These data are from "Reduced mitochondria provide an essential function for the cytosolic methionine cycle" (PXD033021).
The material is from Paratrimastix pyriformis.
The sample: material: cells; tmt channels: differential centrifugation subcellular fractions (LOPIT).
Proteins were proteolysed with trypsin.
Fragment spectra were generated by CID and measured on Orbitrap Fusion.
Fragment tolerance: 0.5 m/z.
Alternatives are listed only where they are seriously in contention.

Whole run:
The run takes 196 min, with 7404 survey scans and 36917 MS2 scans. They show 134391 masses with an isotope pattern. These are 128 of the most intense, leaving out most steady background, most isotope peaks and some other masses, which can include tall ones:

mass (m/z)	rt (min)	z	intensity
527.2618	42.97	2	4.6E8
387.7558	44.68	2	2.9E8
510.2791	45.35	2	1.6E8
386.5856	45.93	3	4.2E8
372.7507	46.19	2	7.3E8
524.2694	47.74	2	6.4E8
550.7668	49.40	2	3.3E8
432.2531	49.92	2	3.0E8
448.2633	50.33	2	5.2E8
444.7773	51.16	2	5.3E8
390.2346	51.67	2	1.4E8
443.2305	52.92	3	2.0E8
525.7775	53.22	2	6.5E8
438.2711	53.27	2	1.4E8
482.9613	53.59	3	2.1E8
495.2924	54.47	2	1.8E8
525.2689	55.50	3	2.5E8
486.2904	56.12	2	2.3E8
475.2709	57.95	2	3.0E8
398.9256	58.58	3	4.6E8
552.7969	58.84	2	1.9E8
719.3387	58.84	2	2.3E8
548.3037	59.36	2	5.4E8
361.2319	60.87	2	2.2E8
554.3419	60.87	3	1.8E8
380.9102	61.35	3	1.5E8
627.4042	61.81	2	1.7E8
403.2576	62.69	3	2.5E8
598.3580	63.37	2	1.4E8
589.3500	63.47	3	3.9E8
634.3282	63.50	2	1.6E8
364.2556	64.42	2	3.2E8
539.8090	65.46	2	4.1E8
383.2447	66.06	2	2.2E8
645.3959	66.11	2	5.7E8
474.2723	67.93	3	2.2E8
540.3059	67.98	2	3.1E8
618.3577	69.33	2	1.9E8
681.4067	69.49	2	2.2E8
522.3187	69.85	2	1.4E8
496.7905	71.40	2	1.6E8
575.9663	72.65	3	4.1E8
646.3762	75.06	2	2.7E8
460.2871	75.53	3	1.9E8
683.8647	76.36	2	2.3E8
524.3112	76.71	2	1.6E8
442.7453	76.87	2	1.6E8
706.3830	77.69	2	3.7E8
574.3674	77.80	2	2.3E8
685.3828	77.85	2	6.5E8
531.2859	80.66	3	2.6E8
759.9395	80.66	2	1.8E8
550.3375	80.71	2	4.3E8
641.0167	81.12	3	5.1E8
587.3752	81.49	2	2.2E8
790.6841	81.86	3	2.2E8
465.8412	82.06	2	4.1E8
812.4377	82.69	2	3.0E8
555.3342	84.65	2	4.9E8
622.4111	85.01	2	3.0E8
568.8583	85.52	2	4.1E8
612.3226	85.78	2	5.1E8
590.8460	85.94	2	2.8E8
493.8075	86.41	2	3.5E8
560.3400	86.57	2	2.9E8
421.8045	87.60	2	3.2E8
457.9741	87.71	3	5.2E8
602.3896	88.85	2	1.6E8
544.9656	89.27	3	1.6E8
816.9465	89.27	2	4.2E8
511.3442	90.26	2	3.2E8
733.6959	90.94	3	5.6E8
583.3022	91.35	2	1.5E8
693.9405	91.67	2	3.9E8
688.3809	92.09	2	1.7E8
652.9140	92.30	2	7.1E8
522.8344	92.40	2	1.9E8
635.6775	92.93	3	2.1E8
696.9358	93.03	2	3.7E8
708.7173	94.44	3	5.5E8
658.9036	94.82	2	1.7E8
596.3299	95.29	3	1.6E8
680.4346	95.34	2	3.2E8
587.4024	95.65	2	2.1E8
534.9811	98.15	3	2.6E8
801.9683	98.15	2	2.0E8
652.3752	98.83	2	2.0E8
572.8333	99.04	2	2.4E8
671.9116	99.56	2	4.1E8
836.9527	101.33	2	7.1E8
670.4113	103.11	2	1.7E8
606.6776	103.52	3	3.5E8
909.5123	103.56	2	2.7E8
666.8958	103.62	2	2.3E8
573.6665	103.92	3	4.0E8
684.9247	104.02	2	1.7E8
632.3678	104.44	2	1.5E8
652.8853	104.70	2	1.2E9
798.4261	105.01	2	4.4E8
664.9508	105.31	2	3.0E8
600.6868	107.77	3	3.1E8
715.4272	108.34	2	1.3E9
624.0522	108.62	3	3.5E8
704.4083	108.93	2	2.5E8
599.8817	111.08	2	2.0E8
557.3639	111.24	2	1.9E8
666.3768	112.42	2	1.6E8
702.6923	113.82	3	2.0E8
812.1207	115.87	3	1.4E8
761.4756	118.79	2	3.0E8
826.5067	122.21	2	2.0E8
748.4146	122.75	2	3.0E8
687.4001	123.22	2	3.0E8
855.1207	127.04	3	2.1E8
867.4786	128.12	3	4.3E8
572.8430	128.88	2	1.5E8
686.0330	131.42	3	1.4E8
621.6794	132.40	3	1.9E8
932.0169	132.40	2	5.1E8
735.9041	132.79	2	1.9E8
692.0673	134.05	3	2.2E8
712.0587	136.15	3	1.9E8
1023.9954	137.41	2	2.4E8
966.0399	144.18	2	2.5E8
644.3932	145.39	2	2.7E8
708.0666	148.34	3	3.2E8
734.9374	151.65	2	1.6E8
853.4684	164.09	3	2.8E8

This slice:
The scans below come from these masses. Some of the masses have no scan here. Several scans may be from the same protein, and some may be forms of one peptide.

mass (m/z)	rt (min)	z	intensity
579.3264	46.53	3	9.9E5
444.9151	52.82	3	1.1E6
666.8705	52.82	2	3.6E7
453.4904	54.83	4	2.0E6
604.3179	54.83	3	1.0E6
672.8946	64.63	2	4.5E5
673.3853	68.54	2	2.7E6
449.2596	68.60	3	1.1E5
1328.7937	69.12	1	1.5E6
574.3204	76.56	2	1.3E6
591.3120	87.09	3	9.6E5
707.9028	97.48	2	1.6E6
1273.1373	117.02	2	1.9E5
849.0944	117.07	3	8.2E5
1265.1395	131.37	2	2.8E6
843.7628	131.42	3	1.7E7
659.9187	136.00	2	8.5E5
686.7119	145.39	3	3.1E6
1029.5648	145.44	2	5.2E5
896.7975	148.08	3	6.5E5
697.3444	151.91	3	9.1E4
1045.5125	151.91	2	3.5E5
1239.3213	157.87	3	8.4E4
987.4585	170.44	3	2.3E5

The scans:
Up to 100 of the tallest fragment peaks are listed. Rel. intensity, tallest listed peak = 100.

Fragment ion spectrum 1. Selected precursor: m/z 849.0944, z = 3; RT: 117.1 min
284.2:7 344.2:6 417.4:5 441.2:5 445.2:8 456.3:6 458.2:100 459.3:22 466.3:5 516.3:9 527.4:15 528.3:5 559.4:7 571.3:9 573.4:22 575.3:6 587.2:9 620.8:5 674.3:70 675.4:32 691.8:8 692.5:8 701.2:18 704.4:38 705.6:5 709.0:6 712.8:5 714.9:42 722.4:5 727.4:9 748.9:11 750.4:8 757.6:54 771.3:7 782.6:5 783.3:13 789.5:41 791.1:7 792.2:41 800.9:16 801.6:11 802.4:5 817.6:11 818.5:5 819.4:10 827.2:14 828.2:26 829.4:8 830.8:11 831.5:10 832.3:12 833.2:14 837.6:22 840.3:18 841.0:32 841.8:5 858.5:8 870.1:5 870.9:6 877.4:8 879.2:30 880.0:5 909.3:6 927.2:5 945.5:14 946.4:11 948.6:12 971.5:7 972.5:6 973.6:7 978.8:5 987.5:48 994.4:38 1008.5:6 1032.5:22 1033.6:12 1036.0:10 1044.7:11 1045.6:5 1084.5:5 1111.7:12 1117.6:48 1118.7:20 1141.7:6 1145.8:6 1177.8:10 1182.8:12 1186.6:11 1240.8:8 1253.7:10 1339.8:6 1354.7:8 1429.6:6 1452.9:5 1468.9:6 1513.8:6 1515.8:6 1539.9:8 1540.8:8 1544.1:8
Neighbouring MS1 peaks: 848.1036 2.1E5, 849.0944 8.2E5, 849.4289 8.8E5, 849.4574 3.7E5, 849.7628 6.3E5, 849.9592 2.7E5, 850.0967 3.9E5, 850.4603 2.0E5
Assigned peaks: 458.2 -> y4, 674.3 -> y6, 757.6 -> b13^2, 987.5 -> b18^2, 1117.6 -> b9, 714.9 -> y14^2, 789.5 -> y7, 792.2 -> b14-18^2, 675.4 -> y6 iso1, 879.2 -> b16^2, 459.3 -> y4 iso1, 573.4 -> y5 or y11^2, 1032.5 -> y10, 1118.7 -> b9 iso1, 701.2 -> b12^2, 800.9 -> b14^2, 527.4 -> b3, 945.5 -> y9, 1033.6 -> y10 iso1, 1044.7 -> b19^2, 858.5 -> b6, 973.6 -> b7, 1513.8 -> b13, 456.3 -> b2, 344.2 -> y3-17, 1515.8 -> y15, 870.1 -> b16-18^2, 528.3 -> b3 iso1, 441.2 -> y4-17
Proposed peptide: (+229.16)-LLAM(+15.99)PSDGSPADLSVGDTDPSVR - 99%

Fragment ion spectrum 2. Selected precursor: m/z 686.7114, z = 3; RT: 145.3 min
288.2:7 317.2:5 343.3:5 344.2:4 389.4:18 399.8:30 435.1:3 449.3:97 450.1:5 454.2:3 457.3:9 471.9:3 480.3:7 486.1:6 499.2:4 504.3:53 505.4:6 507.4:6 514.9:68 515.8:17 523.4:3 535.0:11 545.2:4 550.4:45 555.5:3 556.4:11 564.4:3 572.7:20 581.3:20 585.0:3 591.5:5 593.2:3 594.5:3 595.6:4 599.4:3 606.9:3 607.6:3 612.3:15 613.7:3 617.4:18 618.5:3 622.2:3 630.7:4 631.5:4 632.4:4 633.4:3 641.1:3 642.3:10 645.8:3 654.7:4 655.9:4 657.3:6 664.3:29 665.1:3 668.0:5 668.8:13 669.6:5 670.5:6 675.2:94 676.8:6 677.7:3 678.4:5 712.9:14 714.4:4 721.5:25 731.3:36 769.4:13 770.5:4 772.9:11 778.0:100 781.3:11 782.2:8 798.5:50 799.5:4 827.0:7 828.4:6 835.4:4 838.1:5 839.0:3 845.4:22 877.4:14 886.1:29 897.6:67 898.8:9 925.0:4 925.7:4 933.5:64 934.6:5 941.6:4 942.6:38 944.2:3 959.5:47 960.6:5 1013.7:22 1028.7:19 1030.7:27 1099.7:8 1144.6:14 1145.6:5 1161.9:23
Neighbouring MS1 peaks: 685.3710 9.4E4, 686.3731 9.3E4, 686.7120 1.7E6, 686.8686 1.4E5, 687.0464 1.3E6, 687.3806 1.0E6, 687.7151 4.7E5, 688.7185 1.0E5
Assigned peaks: 778.0 -> b12^2, 514.9 -> b7^2, 897.6 -> b6, 933.5 -> b15-18^2, 504.3 -> y4, 798.5 -> b5, 959.5 -> y8, 550.4 -> b8^2, 942.6 -> b15^2, 731.3 -> y6, 399.8 -> b5^2, 664.3 -> b10^2, 886.1 -> b14^2, 721.5 -> b11^2, 845.4 -> y7, 581.3 -> y10^2, 1028.7 -> b7, 389.4 -> y3, 617.4 -> y5, 1144.6 -> y10-17, 556.4 -> b3, 457.3 -> b2, 1099.7 -> b8, 288.2 -> y2, 480.3 -> y8^2, 828.4 -> y7-17, 505.4 -> y4 iso1, 1145.6 -> y10-17 iso1, 960.6 -> y8 iso1, 799.5 -> b5 iso1, 714.4 -> y6-17, 618.5 -> y5 iso1
Proposed peptide: (+229.16)-NLVELVMANNNIDTLR - 99%

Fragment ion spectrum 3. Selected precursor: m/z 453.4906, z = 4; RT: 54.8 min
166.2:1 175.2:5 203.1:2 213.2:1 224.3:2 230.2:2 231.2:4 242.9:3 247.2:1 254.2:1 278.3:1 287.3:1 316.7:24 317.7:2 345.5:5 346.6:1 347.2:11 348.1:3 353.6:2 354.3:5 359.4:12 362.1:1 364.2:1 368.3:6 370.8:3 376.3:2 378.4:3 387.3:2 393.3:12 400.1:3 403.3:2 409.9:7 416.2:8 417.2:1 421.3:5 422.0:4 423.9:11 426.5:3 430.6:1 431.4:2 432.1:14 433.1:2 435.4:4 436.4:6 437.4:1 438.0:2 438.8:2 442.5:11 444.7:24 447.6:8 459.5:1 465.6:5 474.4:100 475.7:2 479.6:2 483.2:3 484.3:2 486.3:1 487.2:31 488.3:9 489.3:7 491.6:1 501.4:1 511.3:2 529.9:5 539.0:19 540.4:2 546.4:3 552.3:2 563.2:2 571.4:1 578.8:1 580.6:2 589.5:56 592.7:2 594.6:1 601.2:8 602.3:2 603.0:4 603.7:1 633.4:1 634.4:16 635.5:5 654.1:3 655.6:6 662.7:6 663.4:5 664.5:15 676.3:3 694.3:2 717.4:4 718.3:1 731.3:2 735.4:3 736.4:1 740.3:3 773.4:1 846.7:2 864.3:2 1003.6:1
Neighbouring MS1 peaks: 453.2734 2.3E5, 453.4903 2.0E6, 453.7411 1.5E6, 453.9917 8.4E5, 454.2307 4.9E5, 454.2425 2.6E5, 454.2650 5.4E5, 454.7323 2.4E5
Assigned peaks: 474.4 -> y8^2, 589.5 -> y10^2, 487.2 -> b3, 316.7 -> y8^3, 539.0 -> y9^2, 634.4 -> b4, 664.5 -> b10^2, 393.3 -> y10^3, 442.5 -> y11^3, 347.2 -> y3, 488.3 -> b3 iso1, 416.2 -> b2, 175.2 -> y1, 635.5 -> b4 iso1, 717.4 -> b5-18, 735.4 -> b5, 676.3 -> y6-18, 736.4 -> b5 iso1, 718.3 -> b5-18 iso1, 417.2 -> b2 iso1
Proposed peptide: (+229.16)-DAAFTEPRPLHGDR - 95%

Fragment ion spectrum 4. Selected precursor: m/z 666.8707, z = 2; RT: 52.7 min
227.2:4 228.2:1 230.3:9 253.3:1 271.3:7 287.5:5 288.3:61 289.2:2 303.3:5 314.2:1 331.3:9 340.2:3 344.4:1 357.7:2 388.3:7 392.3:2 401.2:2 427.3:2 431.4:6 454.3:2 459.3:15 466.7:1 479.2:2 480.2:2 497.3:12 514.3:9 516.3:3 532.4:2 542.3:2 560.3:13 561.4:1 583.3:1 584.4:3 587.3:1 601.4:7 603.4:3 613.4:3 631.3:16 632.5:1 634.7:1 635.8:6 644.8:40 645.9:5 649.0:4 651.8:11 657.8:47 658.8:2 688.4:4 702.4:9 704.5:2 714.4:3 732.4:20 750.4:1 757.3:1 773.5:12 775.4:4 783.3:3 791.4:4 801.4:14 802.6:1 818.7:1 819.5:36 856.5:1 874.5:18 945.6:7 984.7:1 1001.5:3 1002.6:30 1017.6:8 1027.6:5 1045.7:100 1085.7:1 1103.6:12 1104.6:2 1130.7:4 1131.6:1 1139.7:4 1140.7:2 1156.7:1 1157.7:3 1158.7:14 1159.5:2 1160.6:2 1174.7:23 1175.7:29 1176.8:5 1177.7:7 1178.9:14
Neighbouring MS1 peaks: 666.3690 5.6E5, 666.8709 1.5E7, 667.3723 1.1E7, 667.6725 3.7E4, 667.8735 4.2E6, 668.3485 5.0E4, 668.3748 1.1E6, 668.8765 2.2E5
Assigned peaks: 1045.7 -> b9, 288.3 -> y2, 657.8 -> precursor-18^2, 819.5 -> b7, 1002.6 -> y10, 732.4 -> b6, 874.5 -> y8, 631.3 -> b5, 459.3 -> b3, 801.4 -> b7-18, 1158.7 -> b10, 560.3 -> b4, 497.3 -> y4-17, 773.5 -> y7, 702.4 -> y6, 514.3 -> y4, 331.3 -> b1, 1017.6 -> a9, 388.3 -> b2, 945.6 -> y9, 271.3 -> y2-17, 601.4 -> y5, 431.4 -> a3, 303.3 -> a1, 1027.6 -> b9-18, 1130.7 -> a10, 714.4 -> b6-18, 613.4 -> b5-18, 584.4 -> y5-17, 603.4 -> a5, 542.3 -> b4-18, 532.4 -> a4, 704.5 -> a6, 1159.5 -> b10 iso1, 561.4 -> b4 iso1, 632.5 -> b5 iso1
Proposed peptide: (+229.16)-TGATATSPELR - 99%

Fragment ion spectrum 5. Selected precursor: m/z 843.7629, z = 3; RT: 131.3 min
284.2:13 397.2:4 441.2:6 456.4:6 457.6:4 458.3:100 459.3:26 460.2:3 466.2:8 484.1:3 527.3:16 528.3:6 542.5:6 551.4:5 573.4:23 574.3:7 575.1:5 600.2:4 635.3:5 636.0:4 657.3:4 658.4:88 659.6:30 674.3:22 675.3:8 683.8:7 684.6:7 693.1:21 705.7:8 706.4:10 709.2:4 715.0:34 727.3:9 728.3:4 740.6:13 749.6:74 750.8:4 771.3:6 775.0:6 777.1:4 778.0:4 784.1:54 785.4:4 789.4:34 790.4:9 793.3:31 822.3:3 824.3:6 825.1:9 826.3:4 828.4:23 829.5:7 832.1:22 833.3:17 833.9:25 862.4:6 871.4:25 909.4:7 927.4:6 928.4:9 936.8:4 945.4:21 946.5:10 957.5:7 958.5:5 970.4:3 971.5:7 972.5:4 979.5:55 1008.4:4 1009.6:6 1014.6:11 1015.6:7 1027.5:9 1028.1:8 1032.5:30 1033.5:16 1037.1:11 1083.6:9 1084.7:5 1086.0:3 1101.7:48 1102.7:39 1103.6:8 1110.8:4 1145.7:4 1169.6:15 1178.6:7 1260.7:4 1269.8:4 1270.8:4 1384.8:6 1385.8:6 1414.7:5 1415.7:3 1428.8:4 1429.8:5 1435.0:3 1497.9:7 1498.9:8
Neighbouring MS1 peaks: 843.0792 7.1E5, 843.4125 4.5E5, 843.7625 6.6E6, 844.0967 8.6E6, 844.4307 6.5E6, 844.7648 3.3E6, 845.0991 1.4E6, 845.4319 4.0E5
Relative to scan 1, the neutral mass is about 15.99 Da lighter. The peaks in common include scan 1's b2, b3, y4, y6, y7, y9, y10 and y14^2. Moved by the same mass, divided by the ion's charge: scan 1's b7 to 957.5, b9 to 1101.7, b12^2 to 693.1, b13 to 1497.9, b13^2 to 749.6.
Assigned peaks: 458.3 -> y4, 658.4 -> b4, 749.6 -> b13^2, 979.5 -> b18^2, 784.1 -> b14-18^2, 1101.7 -> b9, 1102.7 -> b9 iso1, 789.4 -> y7, 715.0 -> y14^2, 793.3 -> b14^2, 1032.5 -> y10, 459.3 -> y4 iso1, 833.9 -> b15-18^2 or b15-17^2, 871.4 -> b16^2, 573.4 -> y5 or y11^2, 828.4 -> y8-18, 674.3 -> y6, 693.1 -> b12^2, 945.4 -> y9, 1033.5 -> y10 iso1, 527.3 -> b3, 1169.6 -> b22-18^2 or b22-17^2, 740.6 -> b13-18^2, 1014.6 -> b8, 946.5 -> y9 iso1, 790.4 -> y7 iso1, 1027.5 -> b19-18^2, 1083.6 -> b9-18, 928.4 -> b17^2 or y9-17, 675.3 -> y6 iso1, 957.5 -> b7, 1497.9 -> b13, 1015.6 -> b8 iso1, 1384.8 -> b12, 528.3 -> b3 iso1, 456.4 -> b2, 1385.8 -> b12 iso1, 441.2 -> y4-17, 958.5 -> b7 iso1, 1084.7 -> b9-18 iso1, 1260.7 -> y12, 1269.8 -> b11, 1428.8 -> y14
Proposed peptide: (+229.16)-LLAMPSDGSPADLSVGDTDPSVR - 99%

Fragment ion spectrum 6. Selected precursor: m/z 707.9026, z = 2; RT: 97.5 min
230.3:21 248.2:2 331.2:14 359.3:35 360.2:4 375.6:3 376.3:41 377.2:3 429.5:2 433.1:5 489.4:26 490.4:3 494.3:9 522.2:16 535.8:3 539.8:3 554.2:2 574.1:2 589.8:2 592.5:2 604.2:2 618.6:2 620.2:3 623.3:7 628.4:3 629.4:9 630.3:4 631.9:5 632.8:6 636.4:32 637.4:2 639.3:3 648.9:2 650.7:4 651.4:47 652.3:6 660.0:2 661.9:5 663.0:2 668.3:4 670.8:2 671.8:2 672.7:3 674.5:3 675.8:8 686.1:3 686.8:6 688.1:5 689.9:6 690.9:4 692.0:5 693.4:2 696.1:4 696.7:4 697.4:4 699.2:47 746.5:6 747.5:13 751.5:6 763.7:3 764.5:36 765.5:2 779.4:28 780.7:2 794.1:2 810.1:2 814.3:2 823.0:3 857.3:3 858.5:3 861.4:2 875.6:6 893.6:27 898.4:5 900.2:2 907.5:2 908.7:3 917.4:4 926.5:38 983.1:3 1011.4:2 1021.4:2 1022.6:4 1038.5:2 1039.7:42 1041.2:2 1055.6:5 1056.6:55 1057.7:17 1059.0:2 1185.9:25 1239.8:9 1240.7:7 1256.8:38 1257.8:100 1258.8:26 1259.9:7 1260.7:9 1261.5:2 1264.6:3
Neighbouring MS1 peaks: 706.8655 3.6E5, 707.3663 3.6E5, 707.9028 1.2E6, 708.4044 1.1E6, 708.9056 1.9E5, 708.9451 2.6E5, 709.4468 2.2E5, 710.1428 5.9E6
Assigned peaks: 1056.6 -> y6, 699.2 -> precursor-18^2, 651.4 -> b3, 1039.7 -> b6, 376.3 -> y1, 926.5 -> b5, 764.5 -> y4, 359.3 -> b1, 636.4 -> y3, 779.4 -> b4, 893.6 -> y5, 489.4 -> y2, 1057.7 -> y6 iso1, 522.2 -> b2, 331.2 -> a1, 747.5 -> y4-17, 494.3 -> a2, 623.3 -> a3, 652.3 -> b3 iso1, 875.6 -> y5-18, 1022.6 -> b6-17, 360.2 -> b1 iso1, 490.4 -> y2 iso1, 377.2 -> y1 iso1, 765.5 -> y4 iso1, 637.4 -> y3 iso1
Proposed peptide: (+229.16)-EYEQFLK(+229.16) - 99%

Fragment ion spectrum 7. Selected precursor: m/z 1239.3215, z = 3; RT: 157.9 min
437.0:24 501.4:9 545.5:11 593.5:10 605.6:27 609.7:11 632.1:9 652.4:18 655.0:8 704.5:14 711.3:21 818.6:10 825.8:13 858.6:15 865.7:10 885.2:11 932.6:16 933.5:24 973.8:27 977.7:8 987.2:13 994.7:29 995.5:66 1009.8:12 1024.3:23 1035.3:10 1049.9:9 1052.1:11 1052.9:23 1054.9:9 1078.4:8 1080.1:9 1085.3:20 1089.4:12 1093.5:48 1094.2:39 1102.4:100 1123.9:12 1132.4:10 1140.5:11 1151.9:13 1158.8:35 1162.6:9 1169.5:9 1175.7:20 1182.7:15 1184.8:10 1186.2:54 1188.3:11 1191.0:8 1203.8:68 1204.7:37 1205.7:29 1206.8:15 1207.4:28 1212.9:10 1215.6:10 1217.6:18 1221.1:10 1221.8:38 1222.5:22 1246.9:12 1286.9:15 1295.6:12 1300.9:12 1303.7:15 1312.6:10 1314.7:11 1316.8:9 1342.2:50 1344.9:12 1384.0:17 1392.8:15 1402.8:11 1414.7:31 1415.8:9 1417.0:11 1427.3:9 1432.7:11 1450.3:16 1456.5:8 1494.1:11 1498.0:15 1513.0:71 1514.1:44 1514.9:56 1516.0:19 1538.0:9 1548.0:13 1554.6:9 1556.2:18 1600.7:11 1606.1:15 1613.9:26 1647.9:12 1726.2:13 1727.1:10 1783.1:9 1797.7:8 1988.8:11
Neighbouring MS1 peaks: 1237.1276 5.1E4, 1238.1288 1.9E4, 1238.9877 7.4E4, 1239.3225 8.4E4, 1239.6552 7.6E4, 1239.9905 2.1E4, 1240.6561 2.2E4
Assigned peaks: 1102.4 -> b17^2, 1513.0 -> y12, 1203.8 -> y9, 995.5 -> b15^2, 1342.2 -> b22^2, 1514.1 -> y12 iso1, 1204.7 -> y9 iso1, 973.8 -> b7, 605.6 -> y3, 1613.9 -> y13, 437.0 -> b6^2, 652.4 -> b4, 1217.6 -> b9, 1556.2 -> b26^2, 932.6 -> y6, 1450.3 -> b24^2, 1498.0 -> b25-18^2, 1392.8 -> b23^2, 704.5 -> y4, 1052.1 -> b16^2, 609.7 -> b9^2, 1314.7 -> b10 or y21^2
Proposed peptide: (+229.16)-TALHGYTDEPVWN(+0.98)C(+57.02)DITPLVGLTDLVQTK(+229.16) - 85%

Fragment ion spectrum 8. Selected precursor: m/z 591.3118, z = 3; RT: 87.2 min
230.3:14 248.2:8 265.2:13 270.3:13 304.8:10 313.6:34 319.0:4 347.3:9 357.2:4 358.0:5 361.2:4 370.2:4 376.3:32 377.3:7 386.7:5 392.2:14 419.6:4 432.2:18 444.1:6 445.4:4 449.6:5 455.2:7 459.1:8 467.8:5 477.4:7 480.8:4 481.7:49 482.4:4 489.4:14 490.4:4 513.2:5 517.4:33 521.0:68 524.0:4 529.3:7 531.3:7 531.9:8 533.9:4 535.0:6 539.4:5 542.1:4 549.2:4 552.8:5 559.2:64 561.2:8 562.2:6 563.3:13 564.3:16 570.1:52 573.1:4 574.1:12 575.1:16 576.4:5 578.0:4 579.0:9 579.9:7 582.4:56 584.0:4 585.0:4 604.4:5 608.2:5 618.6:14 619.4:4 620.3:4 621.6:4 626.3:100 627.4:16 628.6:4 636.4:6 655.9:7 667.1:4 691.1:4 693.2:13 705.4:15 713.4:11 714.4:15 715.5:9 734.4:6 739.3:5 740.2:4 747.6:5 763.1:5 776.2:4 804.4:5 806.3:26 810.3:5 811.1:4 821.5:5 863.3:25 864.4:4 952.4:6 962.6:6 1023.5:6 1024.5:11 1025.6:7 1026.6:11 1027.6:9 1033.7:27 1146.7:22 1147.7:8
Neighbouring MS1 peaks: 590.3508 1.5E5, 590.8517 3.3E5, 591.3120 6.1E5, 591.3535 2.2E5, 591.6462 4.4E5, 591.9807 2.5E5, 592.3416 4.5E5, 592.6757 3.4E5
Assigned peaks: nothing assigned
Proposed peptide: unassigned

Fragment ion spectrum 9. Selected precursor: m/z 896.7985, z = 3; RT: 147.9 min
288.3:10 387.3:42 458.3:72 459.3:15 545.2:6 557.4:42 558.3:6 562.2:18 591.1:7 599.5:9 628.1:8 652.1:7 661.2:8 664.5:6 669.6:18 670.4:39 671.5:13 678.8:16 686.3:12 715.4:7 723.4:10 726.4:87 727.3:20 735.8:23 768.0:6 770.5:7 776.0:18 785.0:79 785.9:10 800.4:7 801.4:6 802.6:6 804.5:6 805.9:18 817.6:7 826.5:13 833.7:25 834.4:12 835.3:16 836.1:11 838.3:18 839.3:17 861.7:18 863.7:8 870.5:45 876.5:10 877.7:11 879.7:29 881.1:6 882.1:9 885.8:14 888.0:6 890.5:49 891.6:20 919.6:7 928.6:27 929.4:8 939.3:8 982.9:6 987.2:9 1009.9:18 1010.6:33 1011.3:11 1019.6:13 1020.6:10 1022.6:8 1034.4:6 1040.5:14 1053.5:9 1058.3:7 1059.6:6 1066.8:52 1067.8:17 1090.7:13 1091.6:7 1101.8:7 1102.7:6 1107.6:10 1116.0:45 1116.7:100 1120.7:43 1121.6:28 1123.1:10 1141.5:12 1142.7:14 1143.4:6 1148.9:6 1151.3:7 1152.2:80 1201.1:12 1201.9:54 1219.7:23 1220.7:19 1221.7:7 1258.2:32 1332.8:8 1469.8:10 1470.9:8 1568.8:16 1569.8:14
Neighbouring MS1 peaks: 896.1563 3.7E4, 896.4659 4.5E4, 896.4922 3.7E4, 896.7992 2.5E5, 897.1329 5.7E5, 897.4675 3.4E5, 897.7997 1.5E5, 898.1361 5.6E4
Assigned peaks: 726.4 -> b12-18^2, 785.0 -> b13^2, 458.3 -> y4, 1066.8 -> b18^2, 890.5 -> y8, 1116.0 -> b19^2, 1120.7 -> y10, 557.4 -> y5, 387.3 -> y3, 670.4 -> y6, 1121.6 -> y10 iso1, 928.6 -> b16^2, 833.7 -> y7, 1219.7 -> y11, 891.6 -> y8 iso1, 1220.7 -> y11 iso1, 838.3 -> b5, 776.0 -> b13-18^2, 1568.8 -> b13, 678.8 -> b11^2, 835.3 -> b14^2, 459.3 -> y4 iso1, 1569.8 -> b13 iso1, 1142.7 -> b20-18^2, 1040.5 -> b7, 1019.6 -> y9, 826.5 -> b14-18^2, 671.5 -> y6 iso1, 1201.1 -> b21^2, 1141.5 -> b8, 288.3 -> y2, 1469.8 -> b12, 1020.6 -> y9 iso1, 1470.9 -> b12 iso1, 939.3 -> b6, 1332.8 -> y12, 919.6 -> b16-18^2, 558.3 -> y5 iso1
Proposed peptide: (+229.16)-DC(+57.02)FGETTTGGTLVTEGYLVAVIR - 99%

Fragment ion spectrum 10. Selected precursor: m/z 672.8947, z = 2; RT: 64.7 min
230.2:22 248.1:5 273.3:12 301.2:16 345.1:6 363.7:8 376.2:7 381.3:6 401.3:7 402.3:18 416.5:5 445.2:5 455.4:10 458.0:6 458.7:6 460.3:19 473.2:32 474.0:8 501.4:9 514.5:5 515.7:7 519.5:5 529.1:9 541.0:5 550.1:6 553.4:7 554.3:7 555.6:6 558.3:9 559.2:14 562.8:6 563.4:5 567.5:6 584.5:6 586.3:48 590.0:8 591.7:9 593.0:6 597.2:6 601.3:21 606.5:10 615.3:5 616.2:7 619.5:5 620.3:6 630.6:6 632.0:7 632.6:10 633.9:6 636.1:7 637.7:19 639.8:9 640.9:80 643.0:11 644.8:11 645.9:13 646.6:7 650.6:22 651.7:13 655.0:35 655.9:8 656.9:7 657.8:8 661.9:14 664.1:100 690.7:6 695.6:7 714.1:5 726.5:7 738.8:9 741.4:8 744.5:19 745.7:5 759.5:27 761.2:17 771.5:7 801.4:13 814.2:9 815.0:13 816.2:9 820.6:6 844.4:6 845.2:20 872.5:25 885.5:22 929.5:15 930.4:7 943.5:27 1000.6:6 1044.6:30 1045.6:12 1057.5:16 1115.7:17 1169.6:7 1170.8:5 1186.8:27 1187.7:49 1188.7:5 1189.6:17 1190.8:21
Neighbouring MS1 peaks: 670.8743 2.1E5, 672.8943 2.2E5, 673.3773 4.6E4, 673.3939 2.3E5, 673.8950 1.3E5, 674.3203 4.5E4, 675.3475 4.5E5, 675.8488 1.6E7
Assigned peaks: 664.1 -> precursor-18^2, 586.3 -> b4, 473.2 -> b3, 1044.6 -> y10, 943.5 -> y9, 759.5 -> y7, 872.5 -> y8, 601.3 -> y5, 744.5 -> b6, 402.3 -> b2, 1057.5 -> b9, 301.2 -> b1, 929.5 -> b8, 801.4 -> b7, 1045.6 -> y10 iso1, 273.3 -> a1, 558.3 -> a4, 741.4 -> y7-18, 474.0 -> b3 iso1, 930.4 -> b8 iso1, 726.5 -> b6-18, 745.7 -> b6 iso1
Proposed peptide: (+229.16)-ATALSAGQQLR - 99%

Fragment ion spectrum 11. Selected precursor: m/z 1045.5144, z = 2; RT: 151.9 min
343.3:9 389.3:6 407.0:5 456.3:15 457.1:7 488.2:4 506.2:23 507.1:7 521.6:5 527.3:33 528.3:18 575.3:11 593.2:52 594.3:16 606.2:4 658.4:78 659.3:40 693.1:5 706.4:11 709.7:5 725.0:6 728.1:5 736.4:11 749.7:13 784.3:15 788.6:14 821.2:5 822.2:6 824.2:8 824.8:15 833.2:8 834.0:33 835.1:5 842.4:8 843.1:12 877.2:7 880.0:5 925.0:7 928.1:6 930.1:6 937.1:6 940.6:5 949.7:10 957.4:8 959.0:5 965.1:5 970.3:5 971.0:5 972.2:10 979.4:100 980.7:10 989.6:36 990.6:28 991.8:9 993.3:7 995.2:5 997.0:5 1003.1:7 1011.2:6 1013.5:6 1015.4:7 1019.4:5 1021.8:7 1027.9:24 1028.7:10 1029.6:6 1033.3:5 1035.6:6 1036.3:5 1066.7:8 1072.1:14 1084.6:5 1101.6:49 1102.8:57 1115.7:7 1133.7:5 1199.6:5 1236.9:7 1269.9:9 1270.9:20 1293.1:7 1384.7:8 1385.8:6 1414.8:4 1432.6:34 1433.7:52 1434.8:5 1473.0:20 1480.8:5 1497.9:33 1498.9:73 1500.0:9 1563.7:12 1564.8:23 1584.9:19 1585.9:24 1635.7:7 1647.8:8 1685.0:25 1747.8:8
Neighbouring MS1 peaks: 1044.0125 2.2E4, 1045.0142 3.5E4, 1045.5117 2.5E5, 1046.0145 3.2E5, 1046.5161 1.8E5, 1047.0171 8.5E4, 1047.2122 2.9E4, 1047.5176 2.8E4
Against scan 5, this peptide measures about 439.25 Da lighter. The peaks in common include scan 5's b2, b3, b4, b7, b9, b12 and b13. Moved by the same mass: that scan's y9 to 506.2 (y5 here), y10 to 593.2 (y6 here), y12 to 821.2 (y8 here), y14 to 989.6 (y10 here).
Assigned peaks: 658.4 -> b4, 593.2 -> y6, 1101.6 -> b9, 659.3 -> b4 iso1, 989.6 -> y10, 1432.6 -> y15, 1497.9 -> b13, 527.3 -> b3, 990.6 -> y10 iso1, 506.2 -> y5, 1584.9 -> b14, 594.3 -> y6 iso1, 456.3 -> b2, 1563.7 -> y16, 706.4 -> y7, 343.3 -> b1, 842.4 -> b6, 957.4 -> b7, 1384.7 -> b12, 1747.8 -> y18, 507.1 -> y5 iso1, 1385.8 -> b12 iso1, 407.0 -> y4, 821.2 -> y8, 488.2 -> y5-18
Proposed peptide: (+229.16)-LLAMPSDGSPADLSVGDTD - 99%

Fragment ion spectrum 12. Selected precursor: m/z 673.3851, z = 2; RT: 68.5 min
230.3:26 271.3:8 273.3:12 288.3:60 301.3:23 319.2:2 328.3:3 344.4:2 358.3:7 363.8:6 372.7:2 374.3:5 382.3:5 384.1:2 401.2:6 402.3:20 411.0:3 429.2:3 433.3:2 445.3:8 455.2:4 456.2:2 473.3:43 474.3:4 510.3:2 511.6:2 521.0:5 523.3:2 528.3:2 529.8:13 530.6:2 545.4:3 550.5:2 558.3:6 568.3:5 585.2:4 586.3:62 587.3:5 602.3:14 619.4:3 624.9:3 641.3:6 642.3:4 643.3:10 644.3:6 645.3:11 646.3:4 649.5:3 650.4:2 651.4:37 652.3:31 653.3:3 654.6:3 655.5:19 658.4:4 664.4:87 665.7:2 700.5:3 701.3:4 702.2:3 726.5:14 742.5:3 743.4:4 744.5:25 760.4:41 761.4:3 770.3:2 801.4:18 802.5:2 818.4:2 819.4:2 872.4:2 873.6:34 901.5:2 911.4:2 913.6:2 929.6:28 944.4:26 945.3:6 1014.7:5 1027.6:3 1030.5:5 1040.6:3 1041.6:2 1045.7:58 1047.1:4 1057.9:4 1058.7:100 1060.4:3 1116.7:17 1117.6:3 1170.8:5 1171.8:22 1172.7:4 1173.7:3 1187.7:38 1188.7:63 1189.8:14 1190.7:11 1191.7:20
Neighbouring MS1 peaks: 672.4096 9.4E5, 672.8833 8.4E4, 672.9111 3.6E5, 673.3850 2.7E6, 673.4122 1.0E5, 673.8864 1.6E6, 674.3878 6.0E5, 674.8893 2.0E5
Relative to scan 10, this peptide measures about 0.98 Da heavier. The peaks in common include that scan's b1, b2, b3, b4, b6, b7 and b8.
Assigned peaks: 1058.7 -> b9, 664.4 -> precursor-18^2, 586.3 -> b4, 288.3 -> y2, 1045.7 -> y10, 473.3 -> b3, 760.4 -> y7, 873.6 -> y8, 929.6 -> b8, 944.4 -> y9, 744.5 -> b6, 301.3 -> b1, 1171.8 -> b10, 402.3 -> b2, 655.5 -> b5-18, 801.4 -> b7, 726.5 -> b6-18, 602.3 -> y5, 273.3 -> a1, 271.3 -> y2-17, 445.3 -> a3, 945.3 -> y9 iso1, 558.3 -> a4, 374.3 -> a2, 587.3 -> b4 iso1, 455.2 -> b3-18, 743.4 -> y7-17, 1172.7 -> b10 iso1, 474.3 -> b3 iso1, 1040.6 -> b9-18, 1027.6 -> y10-18, 545.4 -> y4, 761.4 -> y7 iso1, 742.5 -> y7-18, 528.3 -> y4-17, 911.4 -> b8-18, 802.5 -> b7 iso1
Proposed peptide: (+229.16)-ATALSAGQQ(+0.98)LR - 99%

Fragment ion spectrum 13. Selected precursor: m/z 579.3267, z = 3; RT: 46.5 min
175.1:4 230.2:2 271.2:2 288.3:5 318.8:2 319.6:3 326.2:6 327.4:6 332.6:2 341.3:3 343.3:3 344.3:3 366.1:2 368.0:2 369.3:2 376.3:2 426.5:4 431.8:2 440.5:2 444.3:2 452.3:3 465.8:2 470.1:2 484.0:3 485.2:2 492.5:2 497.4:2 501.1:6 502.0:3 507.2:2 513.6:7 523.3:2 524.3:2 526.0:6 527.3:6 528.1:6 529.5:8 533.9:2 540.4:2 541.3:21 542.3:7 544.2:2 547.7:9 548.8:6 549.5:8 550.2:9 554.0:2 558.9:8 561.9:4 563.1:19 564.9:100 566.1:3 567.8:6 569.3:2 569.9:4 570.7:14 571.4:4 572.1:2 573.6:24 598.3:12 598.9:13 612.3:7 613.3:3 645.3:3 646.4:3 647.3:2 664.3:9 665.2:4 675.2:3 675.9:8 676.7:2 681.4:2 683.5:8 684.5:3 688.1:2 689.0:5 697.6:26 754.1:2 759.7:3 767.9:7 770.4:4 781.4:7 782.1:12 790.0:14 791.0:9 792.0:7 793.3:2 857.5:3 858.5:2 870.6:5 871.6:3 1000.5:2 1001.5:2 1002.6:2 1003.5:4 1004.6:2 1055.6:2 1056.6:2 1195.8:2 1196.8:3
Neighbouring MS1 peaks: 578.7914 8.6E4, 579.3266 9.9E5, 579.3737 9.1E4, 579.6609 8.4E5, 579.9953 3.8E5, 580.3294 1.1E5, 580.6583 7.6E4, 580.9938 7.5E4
Assigned peaks: 697.6 -> b12^2, 573.6 -> precursor-18^3, 541.3 -> y5, 563.1 -> b9^2, 598.3 -> b10^2, 664.3 -> b4-17, 683.5 -> y7, 675.9 -> y14^2, 612.3 -> y6, 542.3 -> y5 iso1, 527.3 -> b8^2, 770.4 -> y8, 175.1 -> y1, 665.2 -> b4-17 iso1, 613.3 -> y6 iso1, 343.3 -> y3, 857.5 -> y9, 684.5 -> y7 iso1, 523.3 -> y5-18, 444.3 -> y4, 1055.6 -> y11
Proposed peptide: (+229.16)-RPPTPTSSAAPTPAR - 99%

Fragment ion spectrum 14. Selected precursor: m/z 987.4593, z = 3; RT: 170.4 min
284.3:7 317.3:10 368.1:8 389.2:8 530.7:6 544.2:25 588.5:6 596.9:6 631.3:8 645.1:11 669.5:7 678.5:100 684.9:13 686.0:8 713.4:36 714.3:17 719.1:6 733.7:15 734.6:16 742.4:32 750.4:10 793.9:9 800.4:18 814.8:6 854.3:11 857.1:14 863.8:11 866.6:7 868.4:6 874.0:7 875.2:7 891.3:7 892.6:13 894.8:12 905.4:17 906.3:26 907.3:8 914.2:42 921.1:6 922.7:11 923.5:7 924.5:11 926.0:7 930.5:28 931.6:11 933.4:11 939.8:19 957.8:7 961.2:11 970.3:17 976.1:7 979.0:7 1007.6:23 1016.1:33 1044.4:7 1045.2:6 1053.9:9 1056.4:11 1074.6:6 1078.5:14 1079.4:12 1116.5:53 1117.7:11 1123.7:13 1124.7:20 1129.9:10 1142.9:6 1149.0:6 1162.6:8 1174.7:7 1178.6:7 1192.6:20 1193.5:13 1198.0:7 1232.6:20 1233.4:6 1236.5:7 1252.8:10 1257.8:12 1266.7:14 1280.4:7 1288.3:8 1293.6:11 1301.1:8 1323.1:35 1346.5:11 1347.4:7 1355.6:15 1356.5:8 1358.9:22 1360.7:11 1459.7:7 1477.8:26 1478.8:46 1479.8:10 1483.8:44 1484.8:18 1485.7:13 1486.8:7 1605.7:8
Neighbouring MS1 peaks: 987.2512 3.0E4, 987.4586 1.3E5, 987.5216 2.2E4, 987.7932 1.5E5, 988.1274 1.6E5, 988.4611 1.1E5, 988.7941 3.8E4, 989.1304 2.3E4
Assigned peaks: 678.5 -> b11^2, 1116.5 -> y10, 1483.8 -> b12, 914.2 -> b15-18^2, 713.4 -> y7, 1323.1 -> b21^2, 1016.1 -> b16^2, 742.4 -> b12^2, 930.5 -> y9, 1477.8 -> y13, 906.3 -> b7, 544.2 -> b4, 1007.6 -> b8, 1192.6 -> b10, 1124.7 -> b18^2, 1484.8 -> b12 iso1, 714.3 -> y7 iso1, 1355.6 -> b11, 1078.5 -> b9, 1193.5 -> b10 iso1, 1079.4 -> b9 iso1, 931.6 -> y9 iso1, 1117.7 -> y10 iso1, 317.3 -> y4 or b1, 1605.7 -> y14, 1356.5 -> b11 iso1, 631.3 -> b5, 907.3 -> b7 iso1, 1459.7 -> y13-18, 1044.4 -> b17^2, 1174.7 -> b10-18
Proposed peptide: (+229.16)-SGGISC(+57.02)DTANYQPTYWGC(+57.02)PWLAGGL - 99%

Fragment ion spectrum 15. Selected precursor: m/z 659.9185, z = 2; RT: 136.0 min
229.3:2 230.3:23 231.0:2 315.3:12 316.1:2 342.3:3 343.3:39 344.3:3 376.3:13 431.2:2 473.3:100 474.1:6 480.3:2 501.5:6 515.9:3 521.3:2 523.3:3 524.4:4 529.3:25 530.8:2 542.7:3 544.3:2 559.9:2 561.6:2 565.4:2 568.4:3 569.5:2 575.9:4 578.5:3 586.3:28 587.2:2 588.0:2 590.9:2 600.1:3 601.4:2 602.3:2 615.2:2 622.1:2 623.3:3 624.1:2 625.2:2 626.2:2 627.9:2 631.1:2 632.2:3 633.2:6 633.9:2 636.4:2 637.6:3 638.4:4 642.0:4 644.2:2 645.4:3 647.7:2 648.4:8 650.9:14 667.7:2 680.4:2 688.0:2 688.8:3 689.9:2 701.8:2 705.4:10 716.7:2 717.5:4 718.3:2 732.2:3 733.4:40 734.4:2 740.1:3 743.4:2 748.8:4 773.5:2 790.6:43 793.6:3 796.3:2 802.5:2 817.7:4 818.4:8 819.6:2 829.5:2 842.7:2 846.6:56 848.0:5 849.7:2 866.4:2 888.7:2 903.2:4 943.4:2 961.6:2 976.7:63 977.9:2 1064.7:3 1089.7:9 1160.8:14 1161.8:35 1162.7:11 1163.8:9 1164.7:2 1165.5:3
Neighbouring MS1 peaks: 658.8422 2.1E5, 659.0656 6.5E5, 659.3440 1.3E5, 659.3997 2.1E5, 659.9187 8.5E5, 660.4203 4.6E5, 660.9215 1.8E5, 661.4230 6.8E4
Assigned peaks: 473.3 -> y2, 976.7 -> y6, 846.6 -> b5, 790.6 -> y5, 733.4 -> y4 or b4, 343.3 -> b1, 586.3 -> b3 or y3, 529.3 -> b2, 650.9 -> precursor-18^2, 376.3 -> y1, 315.3 -> a1, 705.4 -> a4, 474.1 -> y2 iso1, 943.4 -> b6
Proposed peptide: (+229.16)-LWGFLPK(+229.16) - 99%

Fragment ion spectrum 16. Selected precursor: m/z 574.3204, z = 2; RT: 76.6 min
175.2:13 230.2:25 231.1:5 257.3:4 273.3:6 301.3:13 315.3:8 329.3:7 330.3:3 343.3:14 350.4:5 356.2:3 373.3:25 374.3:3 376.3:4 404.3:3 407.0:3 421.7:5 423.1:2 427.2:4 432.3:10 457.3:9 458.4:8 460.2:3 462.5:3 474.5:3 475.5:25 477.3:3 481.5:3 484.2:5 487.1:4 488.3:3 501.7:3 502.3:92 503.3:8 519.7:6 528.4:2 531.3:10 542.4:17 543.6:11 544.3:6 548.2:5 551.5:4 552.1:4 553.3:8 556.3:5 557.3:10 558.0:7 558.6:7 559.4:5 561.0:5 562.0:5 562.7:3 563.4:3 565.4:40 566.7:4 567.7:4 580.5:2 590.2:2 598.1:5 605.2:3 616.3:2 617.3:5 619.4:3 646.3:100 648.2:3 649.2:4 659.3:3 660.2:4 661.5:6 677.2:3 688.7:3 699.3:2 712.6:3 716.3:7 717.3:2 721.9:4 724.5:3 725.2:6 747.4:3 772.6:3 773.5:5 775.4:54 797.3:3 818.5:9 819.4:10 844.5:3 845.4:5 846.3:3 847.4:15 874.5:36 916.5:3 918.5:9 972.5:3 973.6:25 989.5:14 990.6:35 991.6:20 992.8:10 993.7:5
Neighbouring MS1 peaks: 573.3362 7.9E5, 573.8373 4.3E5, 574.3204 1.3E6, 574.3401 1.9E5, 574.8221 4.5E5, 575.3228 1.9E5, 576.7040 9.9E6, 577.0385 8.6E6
Assigned peaks: 646.3 -> b4, 502.3 -> y4, 775.4 -> b5, 565.4 -> precursor-18^2, 874.5 -> b6, 373.3 -> y3, 973.6 -> b7, 847.4 -> y7, 301.3 -> b1, 175.2 -> y1, 432.3 -> b2, 531.3 -> b3, 716.3 -> y6, 273.3 -> a1, 617.3 -> y5, 356.2 -> y3-17, 374.3 -> y3 iso1, 404.3 -> a2, 717.3 -> y6 iso1
Proposed peptide: (+229.16)-AMVDEVVR - 99%

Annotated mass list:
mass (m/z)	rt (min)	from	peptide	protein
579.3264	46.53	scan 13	(+229.16)-RPPTPTSSAAPTPAR	Nuclear RNA export factor (A0ABQ8UQD8)
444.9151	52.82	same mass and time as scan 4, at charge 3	(+229.16)-TGATATSPELR	Uncharacterized protein (A0ABQ8UFD2)
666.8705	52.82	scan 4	(+229.16)-TGATATSPELR	Uncharacterized protein (A0ABQ8UFD2)
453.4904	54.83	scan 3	(+229.16)-DAAFTEPRPLHGDR	Uncharacterized protein (A0ABQ8UFD2)
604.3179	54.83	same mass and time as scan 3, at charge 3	(+229.16)-DAAFTEPRPLHGDR	Uncharacterized protein (A0ABQ8UFD2)
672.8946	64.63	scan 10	(+229.16)-ATALSAGQQLR	Uncharacterized protein (A0ABQ8UFD2)
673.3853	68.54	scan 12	(+229.16)-ATALSAGQQ(+0.98)LR	Uncharacterized protein (A0ABQ8UFD2)
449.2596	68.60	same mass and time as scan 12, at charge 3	(+229.16)-ATALSAGQQ(+0.98)LR	Uncharacterized protein (A0ABQ8UFD2)
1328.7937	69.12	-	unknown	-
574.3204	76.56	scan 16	(+229.16)-AMVDEVVR	Meiosis-specific nuclear structural protein 1 (A0ABQ8UR29)
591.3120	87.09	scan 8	unknown	-
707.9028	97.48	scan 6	(+229.16)-EYEQFLK(+229.16)	Meiosis-specific nuclear structural protein 1 (A0ABQ8UR29)
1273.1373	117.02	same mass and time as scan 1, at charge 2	(+229.16)-LLAM(+15.99)PSDGSPADLSVGDTDPSVR	Uncharacterized protein (A0ABQ8UFD2)
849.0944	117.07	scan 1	(+229.16)-LLAM(+15.99)PSDGSPADLSVGDTDPSVR	Uncharacterized protein (A0ABQ8UFD2)
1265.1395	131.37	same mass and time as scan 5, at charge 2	(+229.16)-LLAMPSDGSPADLSVGDTDPSVR	Uncharacterized protein (A0ABQ8UFD2)
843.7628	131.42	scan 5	(+229.16)-LLAMPSDGSPADLSVGDTDPSVR	Uncharacterized protein (A0ABQ8UFD2)
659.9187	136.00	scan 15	(+229.16)-LWGFLPK(+229.16)	Meiosis-specific nuclear structural protein 1 (A0ABQ8UR29)
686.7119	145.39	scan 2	(+229.16)-NLVELVMANNNIDTLR	Nuclear RNA export factor (A0ABQ8UQD8)
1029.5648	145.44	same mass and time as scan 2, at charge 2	(+229.16)-NLVELVMANNNIDTLR	Nuclear RNA export factor (A0ABQ8UQD8)
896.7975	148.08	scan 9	(+229.16)-DC(+57.02)FGETTTGGTLVTEGYLVAVIR	Uncharacterized protein (A0ABQ8UFD2)
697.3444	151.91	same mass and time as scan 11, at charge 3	(+229.16)-LLAMPSDGSPADLSVGDTD	Uncharacterized protein (A0ABQ8UFD2)
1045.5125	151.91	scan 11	(+229.16)-LLAMPSDGSPADLSVGDTD	Uncharacterized protein (A0ABQ8UFD2)
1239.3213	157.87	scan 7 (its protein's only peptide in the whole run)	(+229.16)-TALHGYTDEPVWN(+0.98)C(+57.02)DITPLVGLTDLVQTK(+229.16)	Histidine phosphatase superfamily (A0ABQ8UR72) (rests on one peptide)
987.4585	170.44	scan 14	(+229.16)-SGGISC(+57.02)DTANYQPTYWGC(+57.02)PWLAGGL	Uncharacterized protein (A0ABQ8UFD2)

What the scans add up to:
- Scans 1, 3, 4, 5, 9, 10, 11, 12 and 14: 7 peptides of Uncharacterized protein (PAPYR_8355, A0ABQ8UFD2). These scans cover residues 63-87, 96-106, 112-122, 203-225, 276-289 and 326-348 of its 455 residues.
- Scans 2 and 13: 2 peptides of Nuclear RNA export factor (PAPYR_4148, A0ABQ8UQD8). These scans cover residues 254-268 and 436-451 of its 838 residues.
- Scans 6, 15 and 16: 3 peptides of Meiosis-specific nuclear structural protein 1 (PAPYR_3544, A0ABQ8UR29). These scans cover residues 163-169, 172-179 and 454-460 of its 609 residues.